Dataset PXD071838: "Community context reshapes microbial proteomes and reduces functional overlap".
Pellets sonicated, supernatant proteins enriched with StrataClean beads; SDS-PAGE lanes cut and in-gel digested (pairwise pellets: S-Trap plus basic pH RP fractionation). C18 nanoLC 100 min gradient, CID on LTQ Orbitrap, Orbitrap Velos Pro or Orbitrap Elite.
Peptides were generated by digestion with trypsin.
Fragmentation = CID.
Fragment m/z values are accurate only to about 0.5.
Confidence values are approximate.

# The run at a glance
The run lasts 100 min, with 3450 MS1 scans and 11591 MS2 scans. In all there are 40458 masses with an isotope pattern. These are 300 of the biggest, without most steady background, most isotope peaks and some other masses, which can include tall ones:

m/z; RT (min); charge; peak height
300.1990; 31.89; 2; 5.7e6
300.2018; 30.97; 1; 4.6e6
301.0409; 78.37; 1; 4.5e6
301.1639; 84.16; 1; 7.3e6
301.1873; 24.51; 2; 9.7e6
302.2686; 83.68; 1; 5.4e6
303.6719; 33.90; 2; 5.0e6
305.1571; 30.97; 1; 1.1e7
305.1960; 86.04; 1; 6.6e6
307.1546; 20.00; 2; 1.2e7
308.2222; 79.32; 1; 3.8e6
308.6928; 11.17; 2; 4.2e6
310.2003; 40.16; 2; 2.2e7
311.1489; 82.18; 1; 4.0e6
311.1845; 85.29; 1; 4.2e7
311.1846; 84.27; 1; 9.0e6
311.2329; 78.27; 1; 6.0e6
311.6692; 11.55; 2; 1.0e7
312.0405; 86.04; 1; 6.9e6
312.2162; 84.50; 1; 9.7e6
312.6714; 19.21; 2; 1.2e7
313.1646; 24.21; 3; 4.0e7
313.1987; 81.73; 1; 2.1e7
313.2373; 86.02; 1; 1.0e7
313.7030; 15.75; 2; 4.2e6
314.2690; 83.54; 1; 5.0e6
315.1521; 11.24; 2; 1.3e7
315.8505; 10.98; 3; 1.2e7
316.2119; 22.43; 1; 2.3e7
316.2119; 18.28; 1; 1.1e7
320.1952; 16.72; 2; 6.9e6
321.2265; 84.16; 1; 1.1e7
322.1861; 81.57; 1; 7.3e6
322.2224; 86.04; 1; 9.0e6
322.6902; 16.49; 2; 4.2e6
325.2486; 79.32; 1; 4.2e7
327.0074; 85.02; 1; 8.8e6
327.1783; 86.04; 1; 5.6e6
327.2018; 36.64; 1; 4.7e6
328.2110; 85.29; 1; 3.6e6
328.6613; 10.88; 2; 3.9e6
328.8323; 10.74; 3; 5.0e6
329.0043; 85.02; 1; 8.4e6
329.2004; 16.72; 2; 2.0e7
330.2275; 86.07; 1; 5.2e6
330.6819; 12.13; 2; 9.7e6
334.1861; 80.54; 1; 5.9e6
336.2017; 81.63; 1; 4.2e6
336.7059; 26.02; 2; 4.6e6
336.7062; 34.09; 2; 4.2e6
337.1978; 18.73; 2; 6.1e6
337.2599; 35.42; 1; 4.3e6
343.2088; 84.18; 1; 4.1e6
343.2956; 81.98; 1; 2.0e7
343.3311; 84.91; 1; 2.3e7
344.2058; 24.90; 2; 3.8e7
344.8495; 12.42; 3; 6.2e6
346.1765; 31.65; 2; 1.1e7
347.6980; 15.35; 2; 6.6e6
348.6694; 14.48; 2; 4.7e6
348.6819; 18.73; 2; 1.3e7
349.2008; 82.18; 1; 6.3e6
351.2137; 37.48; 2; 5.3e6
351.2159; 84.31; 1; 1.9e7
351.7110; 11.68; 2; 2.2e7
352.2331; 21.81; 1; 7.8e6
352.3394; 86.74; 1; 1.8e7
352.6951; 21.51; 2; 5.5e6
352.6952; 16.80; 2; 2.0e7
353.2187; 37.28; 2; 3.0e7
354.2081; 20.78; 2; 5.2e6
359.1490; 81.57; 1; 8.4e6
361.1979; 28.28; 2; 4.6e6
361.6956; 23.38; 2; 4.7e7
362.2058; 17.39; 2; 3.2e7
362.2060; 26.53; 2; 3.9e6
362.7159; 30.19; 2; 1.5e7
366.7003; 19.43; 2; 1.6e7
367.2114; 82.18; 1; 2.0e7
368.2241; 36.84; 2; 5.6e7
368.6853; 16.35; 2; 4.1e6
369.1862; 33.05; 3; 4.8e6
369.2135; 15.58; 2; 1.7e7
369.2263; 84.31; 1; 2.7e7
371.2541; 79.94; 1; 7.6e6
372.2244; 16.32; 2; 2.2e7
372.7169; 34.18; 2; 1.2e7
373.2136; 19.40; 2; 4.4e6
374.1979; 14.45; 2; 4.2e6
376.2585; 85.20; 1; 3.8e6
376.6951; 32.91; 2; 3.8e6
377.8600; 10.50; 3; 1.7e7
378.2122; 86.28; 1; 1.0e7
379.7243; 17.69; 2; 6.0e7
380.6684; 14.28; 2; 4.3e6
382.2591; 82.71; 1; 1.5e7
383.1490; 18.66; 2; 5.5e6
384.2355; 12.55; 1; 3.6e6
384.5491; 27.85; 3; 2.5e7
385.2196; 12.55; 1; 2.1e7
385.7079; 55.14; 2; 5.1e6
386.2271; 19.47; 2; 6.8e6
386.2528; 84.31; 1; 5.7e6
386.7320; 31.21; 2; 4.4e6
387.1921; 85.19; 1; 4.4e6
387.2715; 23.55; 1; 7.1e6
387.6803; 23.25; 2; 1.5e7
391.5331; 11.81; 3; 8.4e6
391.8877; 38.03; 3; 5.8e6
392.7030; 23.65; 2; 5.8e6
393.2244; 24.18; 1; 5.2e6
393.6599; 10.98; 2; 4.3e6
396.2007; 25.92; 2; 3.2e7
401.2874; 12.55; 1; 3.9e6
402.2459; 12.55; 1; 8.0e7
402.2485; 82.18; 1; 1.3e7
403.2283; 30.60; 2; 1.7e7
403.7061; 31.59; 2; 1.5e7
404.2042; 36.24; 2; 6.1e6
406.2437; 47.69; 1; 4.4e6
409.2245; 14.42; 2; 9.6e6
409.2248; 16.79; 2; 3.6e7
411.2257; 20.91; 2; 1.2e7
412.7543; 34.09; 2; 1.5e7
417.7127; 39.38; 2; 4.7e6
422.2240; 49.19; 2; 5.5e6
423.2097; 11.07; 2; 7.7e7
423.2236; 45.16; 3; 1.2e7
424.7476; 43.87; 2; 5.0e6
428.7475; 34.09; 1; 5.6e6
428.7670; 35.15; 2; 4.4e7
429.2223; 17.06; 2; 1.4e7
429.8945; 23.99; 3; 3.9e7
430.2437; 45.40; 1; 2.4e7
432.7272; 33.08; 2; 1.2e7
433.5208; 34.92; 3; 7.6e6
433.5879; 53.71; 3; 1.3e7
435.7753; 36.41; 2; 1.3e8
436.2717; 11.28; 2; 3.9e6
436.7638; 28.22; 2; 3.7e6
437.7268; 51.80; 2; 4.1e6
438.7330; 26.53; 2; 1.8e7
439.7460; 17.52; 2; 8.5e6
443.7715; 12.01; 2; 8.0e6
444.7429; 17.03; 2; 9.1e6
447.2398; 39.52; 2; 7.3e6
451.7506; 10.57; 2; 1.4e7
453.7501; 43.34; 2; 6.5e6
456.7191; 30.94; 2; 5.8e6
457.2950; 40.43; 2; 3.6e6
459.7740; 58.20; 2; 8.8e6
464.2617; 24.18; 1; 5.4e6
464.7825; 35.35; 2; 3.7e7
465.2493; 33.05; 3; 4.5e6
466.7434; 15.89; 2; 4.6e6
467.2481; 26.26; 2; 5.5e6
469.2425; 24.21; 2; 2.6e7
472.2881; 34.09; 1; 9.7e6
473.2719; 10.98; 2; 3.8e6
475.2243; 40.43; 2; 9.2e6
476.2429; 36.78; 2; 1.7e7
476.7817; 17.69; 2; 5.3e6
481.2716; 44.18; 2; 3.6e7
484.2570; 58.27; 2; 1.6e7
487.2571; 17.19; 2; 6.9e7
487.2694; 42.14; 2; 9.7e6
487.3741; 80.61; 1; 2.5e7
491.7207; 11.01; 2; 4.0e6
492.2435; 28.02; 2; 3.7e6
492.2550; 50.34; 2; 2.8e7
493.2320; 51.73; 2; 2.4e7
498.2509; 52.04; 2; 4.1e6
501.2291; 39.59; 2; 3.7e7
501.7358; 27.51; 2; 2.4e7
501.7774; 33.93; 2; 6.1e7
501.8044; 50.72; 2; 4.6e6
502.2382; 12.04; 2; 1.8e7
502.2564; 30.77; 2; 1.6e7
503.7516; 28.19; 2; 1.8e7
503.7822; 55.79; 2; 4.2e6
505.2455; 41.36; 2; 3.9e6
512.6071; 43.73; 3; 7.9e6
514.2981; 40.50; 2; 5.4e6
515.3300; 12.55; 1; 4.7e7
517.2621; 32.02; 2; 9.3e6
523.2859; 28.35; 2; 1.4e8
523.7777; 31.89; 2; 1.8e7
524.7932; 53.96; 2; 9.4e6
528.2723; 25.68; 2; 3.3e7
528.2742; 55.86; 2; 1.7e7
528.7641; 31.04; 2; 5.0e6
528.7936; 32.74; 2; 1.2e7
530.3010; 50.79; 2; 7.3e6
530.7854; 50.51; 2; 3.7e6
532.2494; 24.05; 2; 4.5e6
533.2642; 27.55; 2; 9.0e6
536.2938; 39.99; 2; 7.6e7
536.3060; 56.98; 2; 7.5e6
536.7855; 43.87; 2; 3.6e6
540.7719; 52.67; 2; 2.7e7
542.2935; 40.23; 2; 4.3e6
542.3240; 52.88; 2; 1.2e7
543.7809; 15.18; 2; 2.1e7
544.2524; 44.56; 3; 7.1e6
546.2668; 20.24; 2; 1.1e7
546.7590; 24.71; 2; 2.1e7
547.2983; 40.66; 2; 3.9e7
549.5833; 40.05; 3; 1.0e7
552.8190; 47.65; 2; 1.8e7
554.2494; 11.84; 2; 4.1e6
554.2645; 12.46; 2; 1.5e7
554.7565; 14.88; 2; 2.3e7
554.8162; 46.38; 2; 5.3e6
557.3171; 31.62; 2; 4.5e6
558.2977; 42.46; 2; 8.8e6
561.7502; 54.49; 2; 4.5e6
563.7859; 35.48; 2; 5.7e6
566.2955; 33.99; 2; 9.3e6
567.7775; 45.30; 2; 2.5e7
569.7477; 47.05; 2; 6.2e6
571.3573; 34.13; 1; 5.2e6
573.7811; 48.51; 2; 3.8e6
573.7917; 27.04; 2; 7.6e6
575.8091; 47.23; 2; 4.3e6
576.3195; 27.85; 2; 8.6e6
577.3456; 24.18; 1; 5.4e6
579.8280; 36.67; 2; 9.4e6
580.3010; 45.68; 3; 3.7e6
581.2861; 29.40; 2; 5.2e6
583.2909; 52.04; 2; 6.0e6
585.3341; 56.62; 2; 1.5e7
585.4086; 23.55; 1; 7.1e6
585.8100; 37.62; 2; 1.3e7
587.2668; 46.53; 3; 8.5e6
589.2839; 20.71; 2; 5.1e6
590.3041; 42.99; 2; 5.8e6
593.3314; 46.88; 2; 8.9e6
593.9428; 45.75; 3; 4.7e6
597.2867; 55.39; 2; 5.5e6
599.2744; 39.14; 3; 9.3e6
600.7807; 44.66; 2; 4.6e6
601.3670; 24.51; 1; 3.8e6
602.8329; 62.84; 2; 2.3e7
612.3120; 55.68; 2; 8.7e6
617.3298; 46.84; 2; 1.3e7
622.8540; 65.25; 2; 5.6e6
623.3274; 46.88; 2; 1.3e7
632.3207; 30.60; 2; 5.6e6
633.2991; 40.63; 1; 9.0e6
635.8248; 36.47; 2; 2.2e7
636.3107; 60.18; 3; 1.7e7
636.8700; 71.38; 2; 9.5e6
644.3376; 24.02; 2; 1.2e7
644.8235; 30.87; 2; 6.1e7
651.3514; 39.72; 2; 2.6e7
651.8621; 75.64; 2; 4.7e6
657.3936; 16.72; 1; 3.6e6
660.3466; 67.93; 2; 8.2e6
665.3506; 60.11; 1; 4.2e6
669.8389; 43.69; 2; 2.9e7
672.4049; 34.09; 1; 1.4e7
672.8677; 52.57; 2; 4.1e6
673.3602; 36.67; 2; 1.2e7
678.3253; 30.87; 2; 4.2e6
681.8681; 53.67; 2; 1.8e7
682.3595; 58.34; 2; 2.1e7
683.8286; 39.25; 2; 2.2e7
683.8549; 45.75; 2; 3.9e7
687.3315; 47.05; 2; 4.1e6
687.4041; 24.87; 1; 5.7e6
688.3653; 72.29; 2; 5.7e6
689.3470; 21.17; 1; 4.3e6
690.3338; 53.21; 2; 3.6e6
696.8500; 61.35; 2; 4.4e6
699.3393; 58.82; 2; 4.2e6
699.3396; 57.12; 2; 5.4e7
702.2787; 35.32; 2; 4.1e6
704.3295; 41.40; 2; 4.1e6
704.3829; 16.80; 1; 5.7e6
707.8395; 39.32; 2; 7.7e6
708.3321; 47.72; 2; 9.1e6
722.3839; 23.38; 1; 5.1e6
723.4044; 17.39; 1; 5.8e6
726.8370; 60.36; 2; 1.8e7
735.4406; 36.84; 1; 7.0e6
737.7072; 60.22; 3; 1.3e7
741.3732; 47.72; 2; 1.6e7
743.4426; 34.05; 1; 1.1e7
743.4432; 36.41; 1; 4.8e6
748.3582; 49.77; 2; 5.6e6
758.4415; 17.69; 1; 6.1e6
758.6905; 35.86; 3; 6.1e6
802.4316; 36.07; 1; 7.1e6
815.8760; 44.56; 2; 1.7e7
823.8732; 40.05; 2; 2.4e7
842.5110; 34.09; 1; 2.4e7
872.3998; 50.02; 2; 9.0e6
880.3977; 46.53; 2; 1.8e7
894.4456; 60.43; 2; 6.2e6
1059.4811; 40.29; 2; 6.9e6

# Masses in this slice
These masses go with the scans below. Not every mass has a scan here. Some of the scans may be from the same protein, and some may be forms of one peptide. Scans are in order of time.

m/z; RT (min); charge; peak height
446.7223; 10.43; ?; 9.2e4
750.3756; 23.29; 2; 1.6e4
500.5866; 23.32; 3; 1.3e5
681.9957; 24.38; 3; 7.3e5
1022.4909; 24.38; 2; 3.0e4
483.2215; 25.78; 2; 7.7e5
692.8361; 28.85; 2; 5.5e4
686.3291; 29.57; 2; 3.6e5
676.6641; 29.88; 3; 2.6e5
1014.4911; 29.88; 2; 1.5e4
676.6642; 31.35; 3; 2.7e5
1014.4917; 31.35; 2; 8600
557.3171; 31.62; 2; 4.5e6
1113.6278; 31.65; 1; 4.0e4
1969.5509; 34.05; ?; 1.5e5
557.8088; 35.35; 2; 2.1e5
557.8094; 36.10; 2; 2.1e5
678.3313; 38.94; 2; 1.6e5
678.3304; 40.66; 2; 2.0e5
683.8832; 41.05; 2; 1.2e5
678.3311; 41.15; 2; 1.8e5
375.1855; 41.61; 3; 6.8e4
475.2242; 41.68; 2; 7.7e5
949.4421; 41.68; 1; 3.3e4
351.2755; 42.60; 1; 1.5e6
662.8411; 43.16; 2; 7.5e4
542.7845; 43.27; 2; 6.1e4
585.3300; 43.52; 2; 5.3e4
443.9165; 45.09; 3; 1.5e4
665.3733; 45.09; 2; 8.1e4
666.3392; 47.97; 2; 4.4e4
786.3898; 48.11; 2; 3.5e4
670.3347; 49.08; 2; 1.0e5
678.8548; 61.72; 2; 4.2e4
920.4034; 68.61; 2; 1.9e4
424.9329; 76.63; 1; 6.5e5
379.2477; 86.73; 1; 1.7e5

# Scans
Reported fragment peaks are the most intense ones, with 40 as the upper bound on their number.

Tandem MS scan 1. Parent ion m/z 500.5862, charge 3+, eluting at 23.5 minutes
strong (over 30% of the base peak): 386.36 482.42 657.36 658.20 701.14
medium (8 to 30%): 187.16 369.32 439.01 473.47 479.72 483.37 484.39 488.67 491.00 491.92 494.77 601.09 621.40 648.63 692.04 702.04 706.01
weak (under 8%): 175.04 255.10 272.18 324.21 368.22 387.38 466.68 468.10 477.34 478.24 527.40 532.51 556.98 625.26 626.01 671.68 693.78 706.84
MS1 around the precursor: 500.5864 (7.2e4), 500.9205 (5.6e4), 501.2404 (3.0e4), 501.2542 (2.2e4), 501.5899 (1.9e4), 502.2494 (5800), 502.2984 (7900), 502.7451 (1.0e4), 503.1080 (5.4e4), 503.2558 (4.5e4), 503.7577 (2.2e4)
Identified fragments: 532.51 (y5), 324.21 (y6^2+), 527.40 (y10^2+), 601.09 (y11^2+), 657.36 (y12^2+), 701.14 (y13^2+), 187.16 (b2), 692.04 (y13-H2O^2+), 272.18 (a3), 494.77 (precursor-H2O^3+)
Call: VSIM[+15.9949]TM[+15.9949]ASDSAVKK (fairly high)

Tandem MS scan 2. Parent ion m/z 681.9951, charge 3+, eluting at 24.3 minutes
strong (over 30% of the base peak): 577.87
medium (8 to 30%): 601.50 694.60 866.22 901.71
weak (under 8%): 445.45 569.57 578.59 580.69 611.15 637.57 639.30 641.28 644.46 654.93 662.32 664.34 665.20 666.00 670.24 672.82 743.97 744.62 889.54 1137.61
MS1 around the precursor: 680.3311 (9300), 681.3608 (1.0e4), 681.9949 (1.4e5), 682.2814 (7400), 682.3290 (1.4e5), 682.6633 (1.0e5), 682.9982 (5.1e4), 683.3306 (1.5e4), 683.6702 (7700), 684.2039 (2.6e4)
Identified fragments: 445.45 (y9^2+), 637.57 (y14^2+), 666.00 (y15^2+), 694.60 (y16^2+), 743.97 (y17^2+), 866.22 (y19^2+), 577.87 (y19^3+), 901.71 (y20^2+), 601.50 (y20^3+)
Call: EIAPM[+15.9949]VGGGGGGRPNM[+15.9949]AQAGGK (fairly high)

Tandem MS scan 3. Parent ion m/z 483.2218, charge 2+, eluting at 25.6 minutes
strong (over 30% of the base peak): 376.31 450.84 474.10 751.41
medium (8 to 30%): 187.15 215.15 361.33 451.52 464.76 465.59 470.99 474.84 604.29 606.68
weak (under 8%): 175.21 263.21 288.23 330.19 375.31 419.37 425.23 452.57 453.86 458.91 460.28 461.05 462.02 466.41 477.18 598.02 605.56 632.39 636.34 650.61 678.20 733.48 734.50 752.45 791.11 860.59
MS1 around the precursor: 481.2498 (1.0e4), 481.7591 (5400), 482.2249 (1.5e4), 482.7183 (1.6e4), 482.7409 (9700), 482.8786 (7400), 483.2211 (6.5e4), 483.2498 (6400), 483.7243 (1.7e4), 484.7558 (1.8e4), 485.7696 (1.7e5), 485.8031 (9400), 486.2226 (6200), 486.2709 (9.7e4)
Identified fragments: 175.21 (y1), 288.23 (y2), 375.31 (y3), 636.34 (y5), 751.41 (y6), 376.31 (y6^2+), 215.15 (b2), 330.19 (b3), 477.18 (b4), 678.20 (b6), 187.15 (a2), 474.10 (precursor-H2O^2+), 752.45 (y6 isotope)
Call: DVDM[+15.9949]NSLR (high)

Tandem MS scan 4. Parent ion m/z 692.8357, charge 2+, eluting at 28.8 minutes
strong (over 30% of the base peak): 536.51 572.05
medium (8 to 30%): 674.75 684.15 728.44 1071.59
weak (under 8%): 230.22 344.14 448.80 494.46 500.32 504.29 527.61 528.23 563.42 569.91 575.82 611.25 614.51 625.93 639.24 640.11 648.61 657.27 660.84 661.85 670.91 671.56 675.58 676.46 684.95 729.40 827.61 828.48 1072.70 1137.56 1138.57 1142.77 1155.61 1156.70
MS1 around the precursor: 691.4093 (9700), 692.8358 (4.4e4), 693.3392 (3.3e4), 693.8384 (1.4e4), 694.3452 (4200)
Identified fragments: 230.22 (y2), 500.32 (y5), 614.51 (y7), 671.56 (y8), 728.44 (y9), 827.61 (y10), 1071.59 (y12), 536.51 (y12^2+), 1142.77 (y13), 572.05 (y13^2+), 657.27 (b6), 1155.61 (b13), 639.24 (b6-H2O), 1137.56 (b13-H2O), 684.15 (precursor-H2O^2+), 640.11 (b6-H2O isotope), 729.40 (y9 isotope), 1072.70 (y12 isotope)
Call: EIAPM[+15.9949]VGGGGGGRPN (high)

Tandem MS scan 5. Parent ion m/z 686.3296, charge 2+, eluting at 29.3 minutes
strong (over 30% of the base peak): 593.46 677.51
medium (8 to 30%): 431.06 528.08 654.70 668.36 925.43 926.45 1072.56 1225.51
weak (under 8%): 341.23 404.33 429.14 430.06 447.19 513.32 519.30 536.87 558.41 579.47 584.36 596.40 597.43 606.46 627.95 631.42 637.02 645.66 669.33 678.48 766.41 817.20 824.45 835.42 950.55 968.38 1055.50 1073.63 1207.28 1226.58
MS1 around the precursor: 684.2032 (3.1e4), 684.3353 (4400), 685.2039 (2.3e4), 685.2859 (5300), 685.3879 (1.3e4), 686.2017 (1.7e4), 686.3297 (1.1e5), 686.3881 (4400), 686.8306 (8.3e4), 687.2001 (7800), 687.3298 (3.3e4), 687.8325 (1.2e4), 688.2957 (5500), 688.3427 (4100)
Against scan 1, this peptide measures about 128.09 Da lighter. Moved by the same mass, divided by the ion's charge: that scan's y5 to 404.33 (y4 here), y11^2+ to 536.87 (y10^2+ here), y12^2+ to 593.46 (y11^2+ here), y13^2+ to 637.02 (y12^2+ here).
Identified fragments: 404.33 (y4), 519.30 (y5), 606.46 (y6), 824.45 (y8), 925.43 (y9), 1072.56 (y10), 536.87 (y10^2+), 593.46 (y11^2+), 637.02 (y12^2+), 447.19 (b4), 766.41 (b7), 968.38 (b9), 1225.51 (b12), 528.08 (y10-H2O^2+), 429.14 (b4-H2O), 835.42 (b8-H2O), 950.55 (b9-H2O), 926.45 (y9 isotope), 1073.63 (y10 isotope), 1226.58 (b12 isotope)
Call: VSIM[+15.9949]TM[+15.9949]ASDSAVK (high)

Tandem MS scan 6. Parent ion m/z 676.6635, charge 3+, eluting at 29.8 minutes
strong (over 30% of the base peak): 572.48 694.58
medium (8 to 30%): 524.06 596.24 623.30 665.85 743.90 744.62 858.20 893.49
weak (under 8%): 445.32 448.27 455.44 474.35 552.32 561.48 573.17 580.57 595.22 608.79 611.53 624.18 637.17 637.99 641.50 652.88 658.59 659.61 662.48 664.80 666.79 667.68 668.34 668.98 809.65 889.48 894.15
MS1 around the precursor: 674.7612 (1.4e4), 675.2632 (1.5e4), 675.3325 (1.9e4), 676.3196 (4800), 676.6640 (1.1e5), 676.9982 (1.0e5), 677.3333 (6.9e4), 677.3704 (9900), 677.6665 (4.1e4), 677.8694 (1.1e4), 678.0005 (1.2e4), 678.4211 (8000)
Relative to scan 2, the neutral mass is about 15.99 Da lighter. The peaks in common include that scan's y9^2+, y15^2+, y16^2+ and y17^2+. Shifted by that mass, divided by the ion's charge: that scan's y19^2+ to 858.20, y19^3+ to 572.48, y20^2+ to 893.49, y20^3+ to 596.24.
Identified fragments: 889.48 (y9), 445.32 (y9^2+), 665.85 (y15^2+), 694.58 (y16^2+), 743.90 (y17^2+), 809.65 (y18^2+), 858.20 (y19^2+), 572.48 (y19^3+), 893.49 (y20^2+), 596.24 (y20^3+), 641.50 (b6), 623.30 (b6-H2O), 624.18 (b6-H2O isotope)
Call: EIAPMVGGGGGGRPNM[+15.9949]AQAGGK (fairly high)

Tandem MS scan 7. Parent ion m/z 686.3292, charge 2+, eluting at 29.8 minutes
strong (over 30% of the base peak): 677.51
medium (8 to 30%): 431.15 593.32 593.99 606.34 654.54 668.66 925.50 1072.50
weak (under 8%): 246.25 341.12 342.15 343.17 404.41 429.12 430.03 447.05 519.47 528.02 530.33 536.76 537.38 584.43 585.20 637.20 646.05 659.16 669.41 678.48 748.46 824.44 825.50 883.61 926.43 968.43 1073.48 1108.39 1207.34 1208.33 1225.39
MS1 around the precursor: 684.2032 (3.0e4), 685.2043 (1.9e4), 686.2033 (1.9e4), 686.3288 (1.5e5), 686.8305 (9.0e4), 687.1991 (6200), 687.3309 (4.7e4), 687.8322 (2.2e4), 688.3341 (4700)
The same precursor as scan 5. The peaks in common include scan 5's y4, y5, y6, y8, y9, y10, y10^2+ and y11^2+.
Identified fragments: 246.25 (y2), 404.41 (y4), 519.47 (y5), 606.34 (y6), 824.44 (y8), 925.50 (y9), 1072.50 (y10), 536.76 (y10^2+), 593.32 (y11^2+), 968.43 (b9), 530.33 (b5-H2O), 748.46 (b7-H2O), 1108.39 (b11-H2O), 926.43 (y9 isotope), 1073.48 (y10 isotope)
Call: VSIM[+15.9949]TM[+15.9949]ASDSAVK (high)

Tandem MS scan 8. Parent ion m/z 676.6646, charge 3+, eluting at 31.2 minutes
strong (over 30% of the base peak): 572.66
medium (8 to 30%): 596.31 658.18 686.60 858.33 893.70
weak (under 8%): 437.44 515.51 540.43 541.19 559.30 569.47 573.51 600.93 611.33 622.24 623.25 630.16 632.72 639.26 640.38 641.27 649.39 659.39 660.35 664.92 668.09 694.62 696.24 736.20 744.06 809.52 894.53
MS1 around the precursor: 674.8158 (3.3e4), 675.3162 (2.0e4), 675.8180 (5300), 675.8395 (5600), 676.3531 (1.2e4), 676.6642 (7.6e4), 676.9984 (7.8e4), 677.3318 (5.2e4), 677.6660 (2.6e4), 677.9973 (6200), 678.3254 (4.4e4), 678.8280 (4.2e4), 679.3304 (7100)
Same precursor as scan 6. A modification may sit on another residue here, which would move the fragments between the two sites. The peaks in common include that scan's y19^2+, y20^2+ and y20^3+.
Identified fragments: 600.93 (y13^2+), 658.18 (y15^2+), 686.60 (y16^2+), 736.20 (y17^2+), 858.33 (y19^2+), 893.70 (y20^2+), 596.31 (y20^3+), 639.26 (b6-H2O), 569.47 (b13-H2O^2+), 572.66 (y12^2+ or y19^3+)
Call: EIAPM[+15.9949]VGGGGGGRPNMAQAGGK (fairly high)

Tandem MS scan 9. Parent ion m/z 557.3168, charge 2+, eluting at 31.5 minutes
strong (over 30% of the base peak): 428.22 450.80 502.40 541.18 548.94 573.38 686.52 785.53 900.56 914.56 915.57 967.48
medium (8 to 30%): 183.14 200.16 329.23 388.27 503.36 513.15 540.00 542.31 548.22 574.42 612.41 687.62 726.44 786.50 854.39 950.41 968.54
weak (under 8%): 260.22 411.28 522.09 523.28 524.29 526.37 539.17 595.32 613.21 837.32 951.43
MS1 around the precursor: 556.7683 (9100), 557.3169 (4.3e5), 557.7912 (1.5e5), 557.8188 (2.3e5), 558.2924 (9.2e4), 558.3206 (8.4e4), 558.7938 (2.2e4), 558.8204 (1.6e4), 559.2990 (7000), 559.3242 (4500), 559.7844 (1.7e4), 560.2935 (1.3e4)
Identified fragments: 260.22 (y2), 388.27 (y3), 502.40 (y4), 573.38 (y5), 686.52 (y6), 785.53 (y7), 914.56 (y8), 522.09 (y9^2+), 200.16 (b2), 329.23 (b3), 428.22 (b4), 612.41 (b6), 726.44 (b7), 854.39 (b8), 967.48 (b9), 183.14 (b2-NH3), 411.28 (b4-NH3), 523.28 (b5-H2O), 595.32 (b6-NH3), 837.32 (b8-NH3), 548.22 (precursor-H2O^2+), 503.36 (y4 isotope), 574.42 (y5 isotope), 613.21 (b6 isotope), 687.62 (y6 isotope), 786.50 (y7 isotope), 915.57 (y8 isotope), 968.54 (b9 isotope)
Call: AQEVLANQIK (high)

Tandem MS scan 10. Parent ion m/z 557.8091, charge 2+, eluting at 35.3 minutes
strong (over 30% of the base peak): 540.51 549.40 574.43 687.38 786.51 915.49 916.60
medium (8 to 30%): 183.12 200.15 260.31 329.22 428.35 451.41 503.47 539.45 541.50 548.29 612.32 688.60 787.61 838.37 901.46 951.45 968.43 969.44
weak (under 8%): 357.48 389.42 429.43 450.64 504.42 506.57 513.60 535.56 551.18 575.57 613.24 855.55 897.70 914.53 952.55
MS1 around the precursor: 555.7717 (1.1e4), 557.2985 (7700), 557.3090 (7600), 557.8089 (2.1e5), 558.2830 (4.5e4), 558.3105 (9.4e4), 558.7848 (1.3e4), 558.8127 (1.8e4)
Compared with scan 9, the neutral mass is about 0.98 Da heavier. Shared peaks include scan 9's b2, b3, b4, b6 and y2.
Identified fragments: 260.31 (y2), 389.42 (y3), 503.47 (y4), 574.43 (y5), 687.38 (y6), 786.51 (y7), 915.49 (y8), 200.15 (b2), 329.22 (b3), 428.35 (b4), 612.32 (b6), 855.55 (b8), 968.43 (b9), 897.70 (y8-H2O), 183.12 (b2-NH3), 838.37 (b8-NH3), 951.45 (b9-NH3), 429.43 (b4 isotope), 504.42 (y4 isotope), 575.57 (y5 isotope), 613.24 (b6 isotope), 787.61 (y7 isotope), 916.60 (y8 isotope), 969.44 (b9 isotope)
Call: AQEVLANQ[+0.9840]IK (medium); else AQEVLAN[+0.9840]QIK (very low)

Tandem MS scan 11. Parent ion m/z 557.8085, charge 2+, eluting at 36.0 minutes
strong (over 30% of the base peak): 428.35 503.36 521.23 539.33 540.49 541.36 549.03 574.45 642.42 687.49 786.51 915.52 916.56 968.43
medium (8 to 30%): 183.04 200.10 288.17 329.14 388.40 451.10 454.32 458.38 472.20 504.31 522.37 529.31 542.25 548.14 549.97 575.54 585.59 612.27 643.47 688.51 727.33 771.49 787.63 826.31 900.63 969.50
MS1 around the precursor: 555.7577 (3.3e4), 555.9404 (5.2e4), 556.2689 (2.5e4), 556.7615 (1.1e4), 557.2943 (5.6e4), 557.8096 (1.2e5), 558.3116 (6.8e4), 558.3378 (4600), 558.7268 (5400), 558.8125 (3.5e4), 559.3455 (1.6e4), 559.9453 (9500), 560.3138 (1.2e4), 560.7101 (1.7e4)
Relative to scan 9, the neutral mass is about 0.98 Da heavier. Recurring here: scan 9's b2, b3, b4, b6 and y3.
Identified fragments: 388.40 (y3), 503.36 (y4), 574.45 (y5), 687.49 (y6), 786.51 (y7), 915.52 (y8), 458.38 (y8^2+), 200.10 (b2), 329.14 (b3), 428.35 (b4), 612.27 (b6), 727.33 (b7), 968.43 (b9), 183.04 (b2-NH3), 549.03 (precursor-H2O^2+), 504.31 (y4 isotope), 575.54 (y5 isotope), 688.51 (y6 isotope), 787.63 (y7 isotope), 916.56 (y8 isotope), 969.50 (b9 isotope)
Call: AQEVLAN[+0.9840]QIK (fairly high)

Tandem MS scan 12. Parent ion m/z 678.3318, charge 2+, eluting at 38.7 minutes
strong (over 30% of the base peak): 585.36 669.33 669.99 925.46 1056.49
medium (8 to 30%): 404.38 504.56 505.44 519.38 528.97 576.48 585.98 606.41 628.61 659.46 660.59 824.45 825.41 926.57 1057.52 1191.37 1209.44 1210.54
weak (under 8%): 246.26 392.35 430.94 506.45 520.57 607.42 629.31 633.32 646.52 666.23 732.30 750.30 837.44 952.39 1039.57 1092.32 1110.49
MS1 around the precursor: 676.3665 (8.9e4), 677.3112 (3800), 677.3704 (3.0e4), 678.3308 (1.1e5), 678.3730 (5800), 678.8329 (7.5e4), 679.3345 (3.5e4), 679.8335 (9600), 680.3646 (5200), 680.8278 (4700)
Relative to scan 7, this peptide measures about 15.99 Da lighter. Recurring here: that scan's y2, y4, y5, y6, y8 and y9. Shifted by that mass, divided by the ion's charge: that scan's b9 to 952.39, y10 to 1056.49, y10^2+ to 528.97, y11^2+ to 585.36.
Identified fragments: 246.26 (y2), 404.38 (y4), 519.38 (y5), 606.41 (y6), 824.45 (y8), 925.46 (y9), 1056.49 (y10), 528.97 (y10^2+), 585.36 (y11^2+), 750.30 (b7), 837.44 (b8), 952.39 (b9), 1110.49 (b11), 1209.44 (b12), 659.46 (y7-H2O), 576.48 (y11-H2O^2+), 732.30 (b7-H2O), 1092.32 (b11-H2O), 669.33 (precursor-H2O^2+), 520.57 (y5 isotope), 607.42 (y6 isotope), 825.41 (y8 isotope), 926.57 (y9 isotope), 1057.52 (y10 isotope), 1210.54 (b12 isotope)
Call: VSIMTM[+15.9949]ASDSAVK (high)

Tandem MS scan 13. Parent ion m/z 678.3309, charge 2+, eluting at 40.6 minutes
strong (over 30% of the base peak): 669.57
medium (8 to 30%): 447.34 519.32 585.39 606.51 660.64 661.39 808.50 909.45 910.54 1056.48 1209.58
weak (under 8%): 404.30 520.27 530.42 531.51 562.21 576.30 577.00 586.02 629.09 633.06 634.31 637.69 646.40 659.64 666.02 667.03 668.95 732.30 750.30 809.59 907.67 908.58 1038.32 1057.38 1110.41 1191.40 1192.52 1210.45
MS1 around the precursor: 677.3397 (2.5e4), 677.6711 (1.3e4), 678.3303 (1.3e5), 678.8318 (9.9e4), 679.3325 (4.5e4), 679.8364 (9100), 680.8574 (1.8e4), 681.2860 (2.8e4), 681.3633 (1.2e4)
The same precursor as scan 12, but 2 min later. A modification may sit on another residue here, which would move the fragments between the two sites. Shared peaks include that scan's b7, b11, b12, y4, y5, y6, y10 and y11^2+.
Identified fragments: 404.30 (y4), 519.32 (y5), 606.51 (y6), 808.50 (y8), 909.45 (y9), 1056.48 (y10), 585.39 (y11^2+), 447.34 (b4), 750.30 (b7), 1110.41 (b11), 1209.58 (b12), 530.42 (b5-H2O), 661.39 (b6-H2O), 732.30 (b7-H2O), 669.57 (precursor-H2O^2+), 809.59 (y8 isotope), 910.54 (y9 isotope), 1057.38 (y10 isotope), 1210.45 (b12 isotope)
Call: VSIM[+15.9949]TMASDSAVK (high)

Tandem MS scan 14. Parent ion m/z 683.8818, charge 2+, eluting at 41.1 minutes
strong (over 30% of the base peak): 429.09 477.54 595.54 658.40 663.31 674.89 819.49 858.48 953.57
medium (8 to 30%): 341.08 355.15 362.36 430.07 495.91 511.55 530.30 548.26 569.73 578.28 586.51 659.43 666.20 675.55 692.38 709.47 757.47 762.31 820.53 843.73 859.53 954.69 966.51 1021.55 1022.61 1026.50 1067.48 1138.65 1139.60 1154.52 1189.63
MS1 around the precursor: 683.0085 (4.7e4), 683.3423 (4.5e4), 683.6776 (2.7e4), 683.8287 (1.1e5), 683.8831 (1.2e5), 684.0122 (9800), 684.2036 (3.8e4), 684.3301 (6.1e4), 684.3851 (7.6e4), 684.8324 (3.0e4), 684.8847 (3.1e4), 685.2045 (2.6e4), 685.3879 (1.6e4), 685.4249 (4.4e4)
Identified fragments: 658.40 (y6), 757.47 (y7), 429.09 (y8^2+), 953.57 (y9), 477.54 (y9^2+), 1067.48 (y10), 1154.52 (y11), 709.47 (b7), 692.38 (b7-NH3), 674.89 (precursor-H2O^2+), 659.43 (y6 isotope), 954.69 (y9 isotope)
Call: LVSNPVVPEEGVK (fairly high)

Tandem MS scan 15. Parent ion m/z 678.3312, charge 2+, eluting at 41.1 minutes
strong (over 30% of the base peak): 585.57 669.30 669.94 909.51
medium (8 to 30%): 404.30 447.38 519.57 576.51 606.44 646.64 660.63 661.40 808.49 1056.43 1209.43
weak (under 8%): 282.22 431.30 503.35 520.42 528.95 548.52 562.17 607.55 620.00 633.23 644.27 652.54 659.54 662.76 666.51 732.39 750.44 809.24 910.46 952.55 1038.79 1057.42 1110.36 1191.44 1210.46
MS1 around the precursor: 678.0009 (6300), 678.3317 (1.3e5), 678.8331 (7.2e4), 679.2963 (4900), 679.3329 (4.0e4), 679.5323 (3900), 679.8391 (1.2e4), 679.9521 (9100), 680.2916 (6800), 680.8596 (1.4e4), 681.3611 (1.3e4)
The same precursor as scan 13. The peaks in common include that scan's b12, y4, y5, y6, y8, y9, y10 and y11^2+.
Identified fragments: 404.30 (y4), 519.57 (y5), 606.44 (y6), 808.49 (y8), 909.51 (y9), 1056.43 (y10), 528.95 (y10^2+), 585.57 (y11^2+), 447.38 (b4), 548.52 (b5), 750.44 (b7), 952.55 (b9), 1110.36 (b11), 1209.43 (b12), 659.54 (y7-H2O), 576.51 (y11-H2O^2+), 282.22 (b3-H2O), 732.39 (b7-H2O), 669.30 (precursor-H2O^2+), 607.55 (y6 isotope), 910.46 (y9 isotope), 1057.42 (y10 isotope), 1210.46 (b12 isotope)
Call: VSIM[+15.9949]TMASDSAVK (high)

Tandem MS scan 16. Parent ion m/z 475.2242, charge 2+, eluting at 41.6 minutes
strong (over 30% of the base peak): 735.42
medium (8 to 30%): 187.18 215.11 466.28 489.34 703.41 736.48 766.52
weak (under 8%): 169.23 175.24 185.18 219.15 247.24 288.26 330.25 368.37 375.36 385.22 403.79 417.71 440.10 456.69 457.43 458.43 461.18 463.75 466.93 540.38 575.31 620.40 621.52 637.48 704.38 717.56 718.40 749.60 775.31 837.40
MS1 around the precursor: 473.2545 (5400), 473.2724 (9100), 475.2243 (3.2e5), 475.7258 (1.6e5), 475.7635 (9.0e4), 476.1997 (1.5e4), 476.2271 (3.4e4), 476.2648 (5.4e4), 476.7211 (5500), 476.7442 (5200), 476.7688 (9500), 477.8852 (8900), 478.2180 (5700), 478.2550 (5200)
Against scan 3, the neutral mass is about 16.00 Da lighter. The peaks in common include scan 3's b2, b3, y2 and y3. Shifted by that mass, divided by the ion's charge: scan 3's b4 to 461.18, y5 to 620.40, y6 to 735.42, y6^2+ to 368.37.
Identified fragments: 288.26 (y2), 375.36 (y3), 489.34 (y4), 620.40 (y5), 735.42 (y6), 368.37 (y6^2+), 417.71 (y7^2+), 215.11 (b2), 330.25 (b3), 461.18 (b4), 575.31 (b5), 775.31 (b7), 187.18 (a2), 466.28 (precursor-H2O^2+), 621.52 (y5 isotope), 736.48 (y6 isotope)
Call: DVDMNSLR (high)

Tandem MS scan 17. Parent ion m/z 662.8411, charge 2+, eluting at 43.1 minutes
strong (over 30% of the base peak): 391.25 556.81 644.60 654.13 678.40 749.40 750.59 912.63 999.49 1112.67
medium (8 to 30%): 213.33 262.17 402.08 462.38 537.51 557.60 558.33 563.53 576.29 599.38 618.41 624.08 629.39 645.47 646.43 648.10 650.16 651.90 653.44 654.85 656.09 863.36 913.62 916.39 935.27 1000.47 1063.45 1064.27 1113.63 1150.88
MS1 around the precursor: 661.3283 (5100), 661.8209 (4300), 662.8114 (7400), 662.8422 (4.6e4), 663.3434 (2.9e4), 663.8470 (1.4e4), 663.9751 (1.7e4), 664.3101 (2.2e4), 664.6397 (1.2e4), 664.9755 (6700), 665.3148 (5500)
Identified fragments: 262.17 (y2), 391.25 (y3), 462.38 (y4), 563.53 (y5), 678.40 (y6), 749.40 (y7), 912.63 (y8), 999.49 (y9), 1112.67 (y10), 556.81 (y10^2+), 213.33 (b2), 576.29 (b5), 863.36 (b8), 1063.45 (b10), 558.33 (b5-H2O), 629.39 (b6-H2O), 916.39 (b9-H2O), 654.13 (precursor-H2O^2+), 750.59 (y7 isotope), 913.62 (y8 isotope), 1000.47 (y9 isotope), 1064.27 (b10 isotope), 1113.63 (y10 isotope)
Call: IVISYADTAESR (high)

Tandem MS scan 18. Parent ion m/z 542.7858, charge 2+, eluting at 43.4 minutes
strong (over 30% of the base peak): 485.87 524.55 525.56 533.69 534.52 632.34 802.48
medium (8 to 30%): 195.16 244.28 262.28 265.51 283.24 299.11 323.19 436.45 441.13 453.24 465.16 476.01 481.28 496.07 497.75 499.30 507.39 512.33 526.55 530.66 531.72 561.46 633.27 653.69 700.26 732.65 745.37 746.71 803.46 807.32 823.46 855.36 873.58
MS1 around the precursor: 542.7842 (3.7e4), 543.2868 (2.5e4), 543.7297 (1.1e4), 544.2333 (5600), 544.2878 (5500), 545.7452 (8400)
Identified fragments: 262.28 (y2), 561.46 (y5), 632.34 (y6), 745.37 (y7), 802.48 (y8), 873.58 (y9), 485.87 (y10^2+), 283.24 (b3), 453.24 (b5), 524.55 (b6), 823.46 (b9), 195.16 (b2-NH3), 323.19 (b4-NH3), 507.39 (b6-NH3), 533.69 (precursor-H2O^2+), 803.46 (y8 isotope)
Call: NPAGIADALN[+0.9840]K (high)

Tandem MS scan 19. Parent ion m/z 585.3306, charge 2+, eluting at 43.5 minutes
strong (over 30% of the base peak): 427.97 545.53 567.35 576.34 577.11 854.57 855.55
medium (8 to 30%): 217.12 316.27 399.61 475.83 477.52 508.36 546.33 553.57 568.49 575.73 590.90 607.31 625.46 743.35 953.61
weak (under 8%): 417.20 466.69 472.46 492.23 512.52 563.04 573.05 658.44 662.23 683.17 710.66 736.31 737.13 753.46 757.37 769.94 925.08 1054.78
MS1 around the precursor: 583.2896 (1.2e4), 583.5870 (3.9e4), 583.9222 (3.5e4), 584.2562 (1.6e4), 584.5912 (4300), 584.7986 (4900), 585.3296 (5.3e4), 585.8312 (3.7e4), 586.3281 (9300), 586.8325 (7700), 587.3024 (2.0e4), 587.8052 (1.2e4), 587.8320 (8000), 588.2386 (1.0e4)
Identified fragments: 417.20 (y4), 545.53 (y6), 658.44 (y7), 854.57 (y9), 427.97 (y9^2+), 953.61 (y10), 477.52 (y10^2+), 217.12 (b2), 316.27 (b3), 625.46 (b6), 753.46 (b8), 607.31 (b6-H2O), 576.34 (precursor-H2O^2+), 546.33 (y6 isotope), 855.55 (y9 isotope)
Call: TDVPVIGAGNVK (high)

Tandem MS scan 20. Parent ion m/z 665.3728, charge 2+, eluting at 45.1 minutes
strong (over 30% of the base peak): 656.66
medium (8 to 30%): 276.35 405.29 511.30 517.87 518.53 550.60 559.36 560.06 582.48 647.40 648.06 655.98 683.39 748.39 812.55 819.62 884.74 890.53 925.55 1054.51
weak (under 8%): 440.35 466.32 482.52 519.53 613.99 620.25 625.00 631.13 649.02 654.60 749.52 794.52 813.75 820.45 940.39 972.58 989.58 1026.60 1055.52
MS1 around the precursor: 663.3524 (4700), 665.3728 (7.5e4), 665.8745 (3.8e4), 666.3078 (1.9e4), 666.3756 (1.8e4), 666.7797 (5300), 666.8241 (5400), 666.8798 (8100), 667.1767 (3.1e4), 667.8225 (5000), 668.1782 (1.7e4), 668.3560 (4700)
Identified fragments: 276.35 (y2), 405.29 (y3), 518.53 (y4), 647.40 (y5), 748.39 (y6), 819.62 (y7), 890.53 (y8), 989.58 (y9), 559.36 (y10^2+), 440.35 (b4), 511.30 (b5), 582.48 (b6), 683.39 (b7), 812.55 (b8), 925.55 (b9), 1054.51 (b10), 972.58 (y9-NH3), 794.52 (b8-H2O), 1026.60 (a10), 656.66 (precursor-H2O^2+), 519.53 (y4 isotope), 749.52 (y6 isotope), 820.45 (y7 isotope), 1055.52 (b10 isotope)
Call: LVQVAATELETR (high)

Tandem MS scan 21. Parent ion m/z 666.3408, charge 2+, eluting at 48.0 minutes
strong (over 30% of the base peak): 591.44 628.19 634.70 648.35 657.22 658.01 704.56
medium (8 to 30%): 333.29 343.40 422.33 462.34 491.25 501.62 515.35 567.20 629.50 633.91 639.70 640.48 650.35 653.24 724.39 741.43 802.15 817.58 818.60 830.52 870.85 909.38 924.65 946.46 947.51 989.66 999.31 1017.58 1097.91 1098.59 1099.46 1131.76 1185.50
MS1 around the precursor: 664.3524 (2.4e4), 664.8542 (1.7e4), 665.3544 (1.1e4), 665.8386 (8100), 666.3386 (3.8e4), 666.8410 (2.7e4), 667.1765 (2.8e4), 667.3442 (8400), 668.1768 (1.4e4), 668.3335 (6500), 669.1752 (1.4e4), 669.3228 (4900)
Identified fragments: 333.29 (y3), 462.34 (y4), 591.44 (y5), 704.56 (y6), 817.58 (y7), 946.46 (y8), 1017.58 (y9), 1131.76 (y10), 515.35 (b5), 628.19 (b6), 741.43 (b7), 1098.59 (b10), 1185.50 (b11), 724.39 (b7-NH3), 657.22 (precursor-H2O^2+), 818.60 (y7 isotope), 947.51 (y8 isotope)
Call: AENAEILEEVSK (high)

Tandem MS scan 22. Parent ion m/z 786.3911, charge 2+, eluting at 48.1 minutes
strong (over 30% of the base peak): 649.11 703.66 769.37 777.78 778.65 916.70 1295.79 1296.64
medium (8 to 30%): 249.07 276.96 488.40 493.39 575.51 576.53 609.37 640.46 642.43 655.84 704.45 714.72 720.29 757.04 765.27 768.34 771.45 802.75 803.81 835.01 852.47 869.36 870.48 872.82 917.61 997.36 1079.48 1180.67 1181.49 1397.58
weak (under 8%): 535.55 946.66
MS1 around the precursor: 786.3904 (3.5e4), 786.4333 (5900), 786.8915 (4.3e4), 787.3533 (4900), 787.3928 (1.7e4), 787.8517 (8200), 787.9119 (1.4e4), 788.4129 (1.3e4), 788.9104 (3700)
Identified fragments: 488.40 (y4), 575.51 (y5), 703.66 (y6), 802.75 (y7), 916.70 (y8), 1079.48 (y9), 1180.67 (y10), 1295.79 (y11), 493.39 (b4), 869.36 (b7), 997.36 (b8), 1397.58 (b12), 852.47 (b7-NH3), 249.07 (a2), 777.78 (precursor-H2O^2+), 870.48 (b7 isotope), 917.61 (y8 isotope), 1296.64 (y11 isotope)
Call: YIDTYNVQSEALR (high)

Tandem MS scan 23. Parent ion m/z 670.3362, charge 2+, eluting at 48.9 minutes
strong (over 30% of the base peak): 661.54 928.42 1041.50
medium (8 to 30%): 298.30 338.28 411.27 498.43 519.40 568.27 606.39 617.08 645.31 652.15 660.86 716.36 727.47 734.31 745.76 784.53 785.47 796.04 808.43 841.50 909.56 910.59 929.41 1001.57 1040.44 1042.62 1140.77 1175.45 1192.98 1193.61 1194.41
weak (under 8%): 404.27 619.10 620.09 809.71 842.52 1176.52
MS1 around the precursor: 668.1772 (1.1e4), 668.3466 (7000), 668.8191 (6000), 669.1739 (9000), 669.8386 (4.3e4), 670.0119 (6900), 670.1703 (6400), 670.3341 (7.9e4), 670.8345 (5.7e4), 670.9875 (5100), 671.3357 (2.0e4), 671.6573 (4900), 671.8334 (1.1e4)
Against scan 13, the neutral mass is about 15.99 Da lighter. The peaks in common include scan 13's y4, y5, y6, y8 and y9. Shifted by that mass: that scan's b7 to 734.31, b12 to 1193.61, y10 to 1040.44.
Identified fragments: 404.27 (y4), 519.40 (y5), 606.39 (y6), 808.43 (y8), 909.56 (y9), 1040.44 (y10), 734.31 (b7), 1193.61 (b12), 645.31 (b6-H2O), 716.36 (b7-H2O), 661.54 (precursor-H2O^2+), 910.59 (y9 isotope)
Call: VSIMTMASDSAVK (high)

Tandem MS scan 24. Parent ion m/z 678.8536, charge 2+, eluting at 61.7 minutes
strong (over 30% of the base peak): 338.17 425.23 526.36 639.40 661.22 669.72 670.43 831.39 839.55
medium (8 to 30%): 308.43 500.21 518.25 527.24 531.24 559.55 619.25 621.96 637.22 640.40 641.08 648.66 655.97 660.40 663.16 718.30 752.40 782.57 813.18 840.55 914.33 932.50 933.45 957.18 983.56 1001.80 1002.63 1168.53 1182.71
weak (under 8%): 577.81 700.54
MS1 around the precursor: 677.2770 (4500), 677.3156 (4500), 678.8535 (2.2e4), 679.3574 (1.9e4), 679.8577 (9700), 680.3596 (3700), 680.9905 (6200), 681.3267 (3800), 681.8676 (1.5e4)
Identified fragments: 338.17 (y2), 425.23 (y3), 526.36 (y4), 639.40 (y5), 752.40 (y6), 839.55 (y7), 1168.53 (y10), 518.25 (b5), 718.30 (b7), 831.39 (b8), 932.50 (b9), 1182.71 (b11), 500.21 (b5-H2O), 700.54 (b7-H2O), 669.72 (precursor-H2O^2+), 527.24 (y4 isotope), 640.40 (y5 isotope), 840.55 (y7 isotope)
Call: STDTISLLTSYR (high)

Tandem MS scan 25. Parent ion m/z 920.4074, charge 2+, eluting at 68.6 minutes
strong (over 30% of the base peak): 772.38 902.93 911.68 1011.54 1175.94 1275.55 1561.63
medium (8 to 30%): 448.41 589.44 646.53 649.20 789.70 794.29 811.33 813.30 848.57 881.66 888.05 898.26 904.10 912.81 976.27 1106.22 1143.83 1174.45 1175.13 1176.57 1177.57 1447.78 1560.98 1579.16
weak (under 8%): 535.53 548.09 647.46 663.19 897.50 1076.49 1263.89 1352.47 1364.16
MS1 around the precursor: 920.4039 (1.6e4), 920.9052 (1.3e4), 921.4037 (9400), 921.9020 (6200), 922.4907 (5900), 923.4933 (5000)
Identified fragments: none
Call: unassigned

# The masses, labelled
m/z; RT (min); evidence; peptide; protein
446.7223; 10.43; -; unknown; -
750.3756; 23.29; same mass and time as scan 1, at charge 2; VSIM[+15.9949]TM[+15.9949]ASDSAVKK; alaS
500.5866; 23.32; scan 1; VSIM[+15.9949]TM[+15.9949]ASDSAVKK; alaS
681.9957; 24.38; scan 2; EIAPM[+15.9949]VGGGGGGRPNM[+15.9949]AQAGGK; alaS
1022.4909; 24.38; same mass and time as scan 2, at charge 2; EIAPM[+15.9949]VGGGGGGRPNM[+15.9949]AQAGGK; alaS
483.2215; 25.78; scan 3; DVDM[+15.9949]NSLR; alaS
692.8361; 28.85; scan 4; EIAPM[+15.9949]VGGGGGGRPN; alaS
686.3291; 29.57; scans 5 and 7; VSIM[+15.9949]TM[+15.9949]ASDSAVK; alaS
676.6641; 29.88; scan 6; EIAPMVGGGGGGRPNM[+15.9949]AQAGGK; alaS
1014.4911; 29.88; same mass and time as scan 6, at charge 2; EIAPMVGGGGGGRPNM[+15.9949]AQAGGK; alaS
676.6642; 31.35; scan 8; EIAPM[+15.9949]VGGGGGGRPNMAQAGGK; alaS
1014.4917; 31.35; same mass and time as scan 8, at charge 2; EIAPM[+15.9949]VGGGGGGRPNMAQAGGK; alaS
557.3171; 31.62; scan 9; AQEVLANQIK; alaS
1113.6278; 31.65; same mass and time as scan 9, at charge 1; AQEVLANQIK; alaS
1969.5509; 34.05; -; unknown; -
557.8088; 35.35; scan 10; AQEVLANQ[+0.9840]IK (site uncertain); alaS
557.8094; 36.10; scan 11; AQEVLAN[+0.9840]QIK; alaS
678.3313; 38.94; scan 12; VSIMTM[+15.9949]ASDSAVK; alaS
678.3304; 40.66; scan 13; VSIM[+15.9949]TMASDSAVK; alaS
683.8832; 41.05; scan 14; LVSNPVVPEEGVK; hisI
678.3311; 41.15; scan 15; VSIM[+15.9949]TMASDSAVK; alaS
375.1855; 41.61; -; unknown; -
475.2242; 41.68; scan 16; DVDMNSLR; alaS
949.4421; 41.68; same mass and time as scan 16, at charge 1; DVDMNSLR; alaS
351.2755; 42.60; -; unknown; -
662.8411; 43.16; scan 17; IVISYADTAESR; hisI
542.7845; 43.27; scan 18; NPAGIADALN[+0.9840]K; alaS
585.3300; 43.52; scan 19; TDVPVIGAGNVK; hisI
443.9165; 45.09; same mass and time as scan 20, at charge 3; LVQVAATELETR; DNA helicase-2 / ATP-dependent DNA helicase PcrA (A0A1M5YNK4)
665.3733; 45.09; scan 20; LVQVAATELETR; DNA helicase-2 / ATP-dependent DNA helicase PcrA (A0A1M5YNK4)
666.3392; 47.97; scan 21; AENAEILEEVSK; hisI
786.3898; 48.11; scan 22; YIDTYNVQSEALR; DNA helicase-2 / ATP-dependent DNA helicase PcrA (A0A1M5YNK4)
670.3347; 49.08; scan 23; VSIMTMASDSAVK; alaS
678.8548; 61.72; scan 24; STDTISLLTSYR; DNA helicase-2 / ATP-dependent DNA helicase PcrA (A0A1M5YNK4)
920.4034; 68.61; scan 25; unknown; -
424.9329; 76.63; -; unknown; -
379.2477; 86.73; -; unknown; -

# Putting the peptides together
- Scans 1, 2, 3, 4, 5, 6, 7, 8, 9, 10, 11, 12, 13, 15, 16, 18 and 23: 7 peptides of Alanine--tRNA ligase (alaS, A0A1M5ZIY5, Butyrivibrio fibrisolvens). These scans cover residues 787-794, 819-832 and 842-884 of its 884 residues.
- Scans 14, 17, 19 and 21: 4 peptides of Histidine biosynthesis bifunctional protein HisIE (hisI, A0A1M5ZGB8, Butyrivibrio fibrisolvens). These scans cover residues 71-82, 105-116, 123-134 and 173-185 of its 455 residues.
- Scans 20, 22 and 24: 3 peptides of DNA helicase-2 / ATP-dependent DNA helicase PcrA (SAMN02745229_01628, A0A1M5YNK4, Butyrivibrio fibrisolvens). These scans cover residues 72-84, 364-375 and 511-522 of its 681 residues.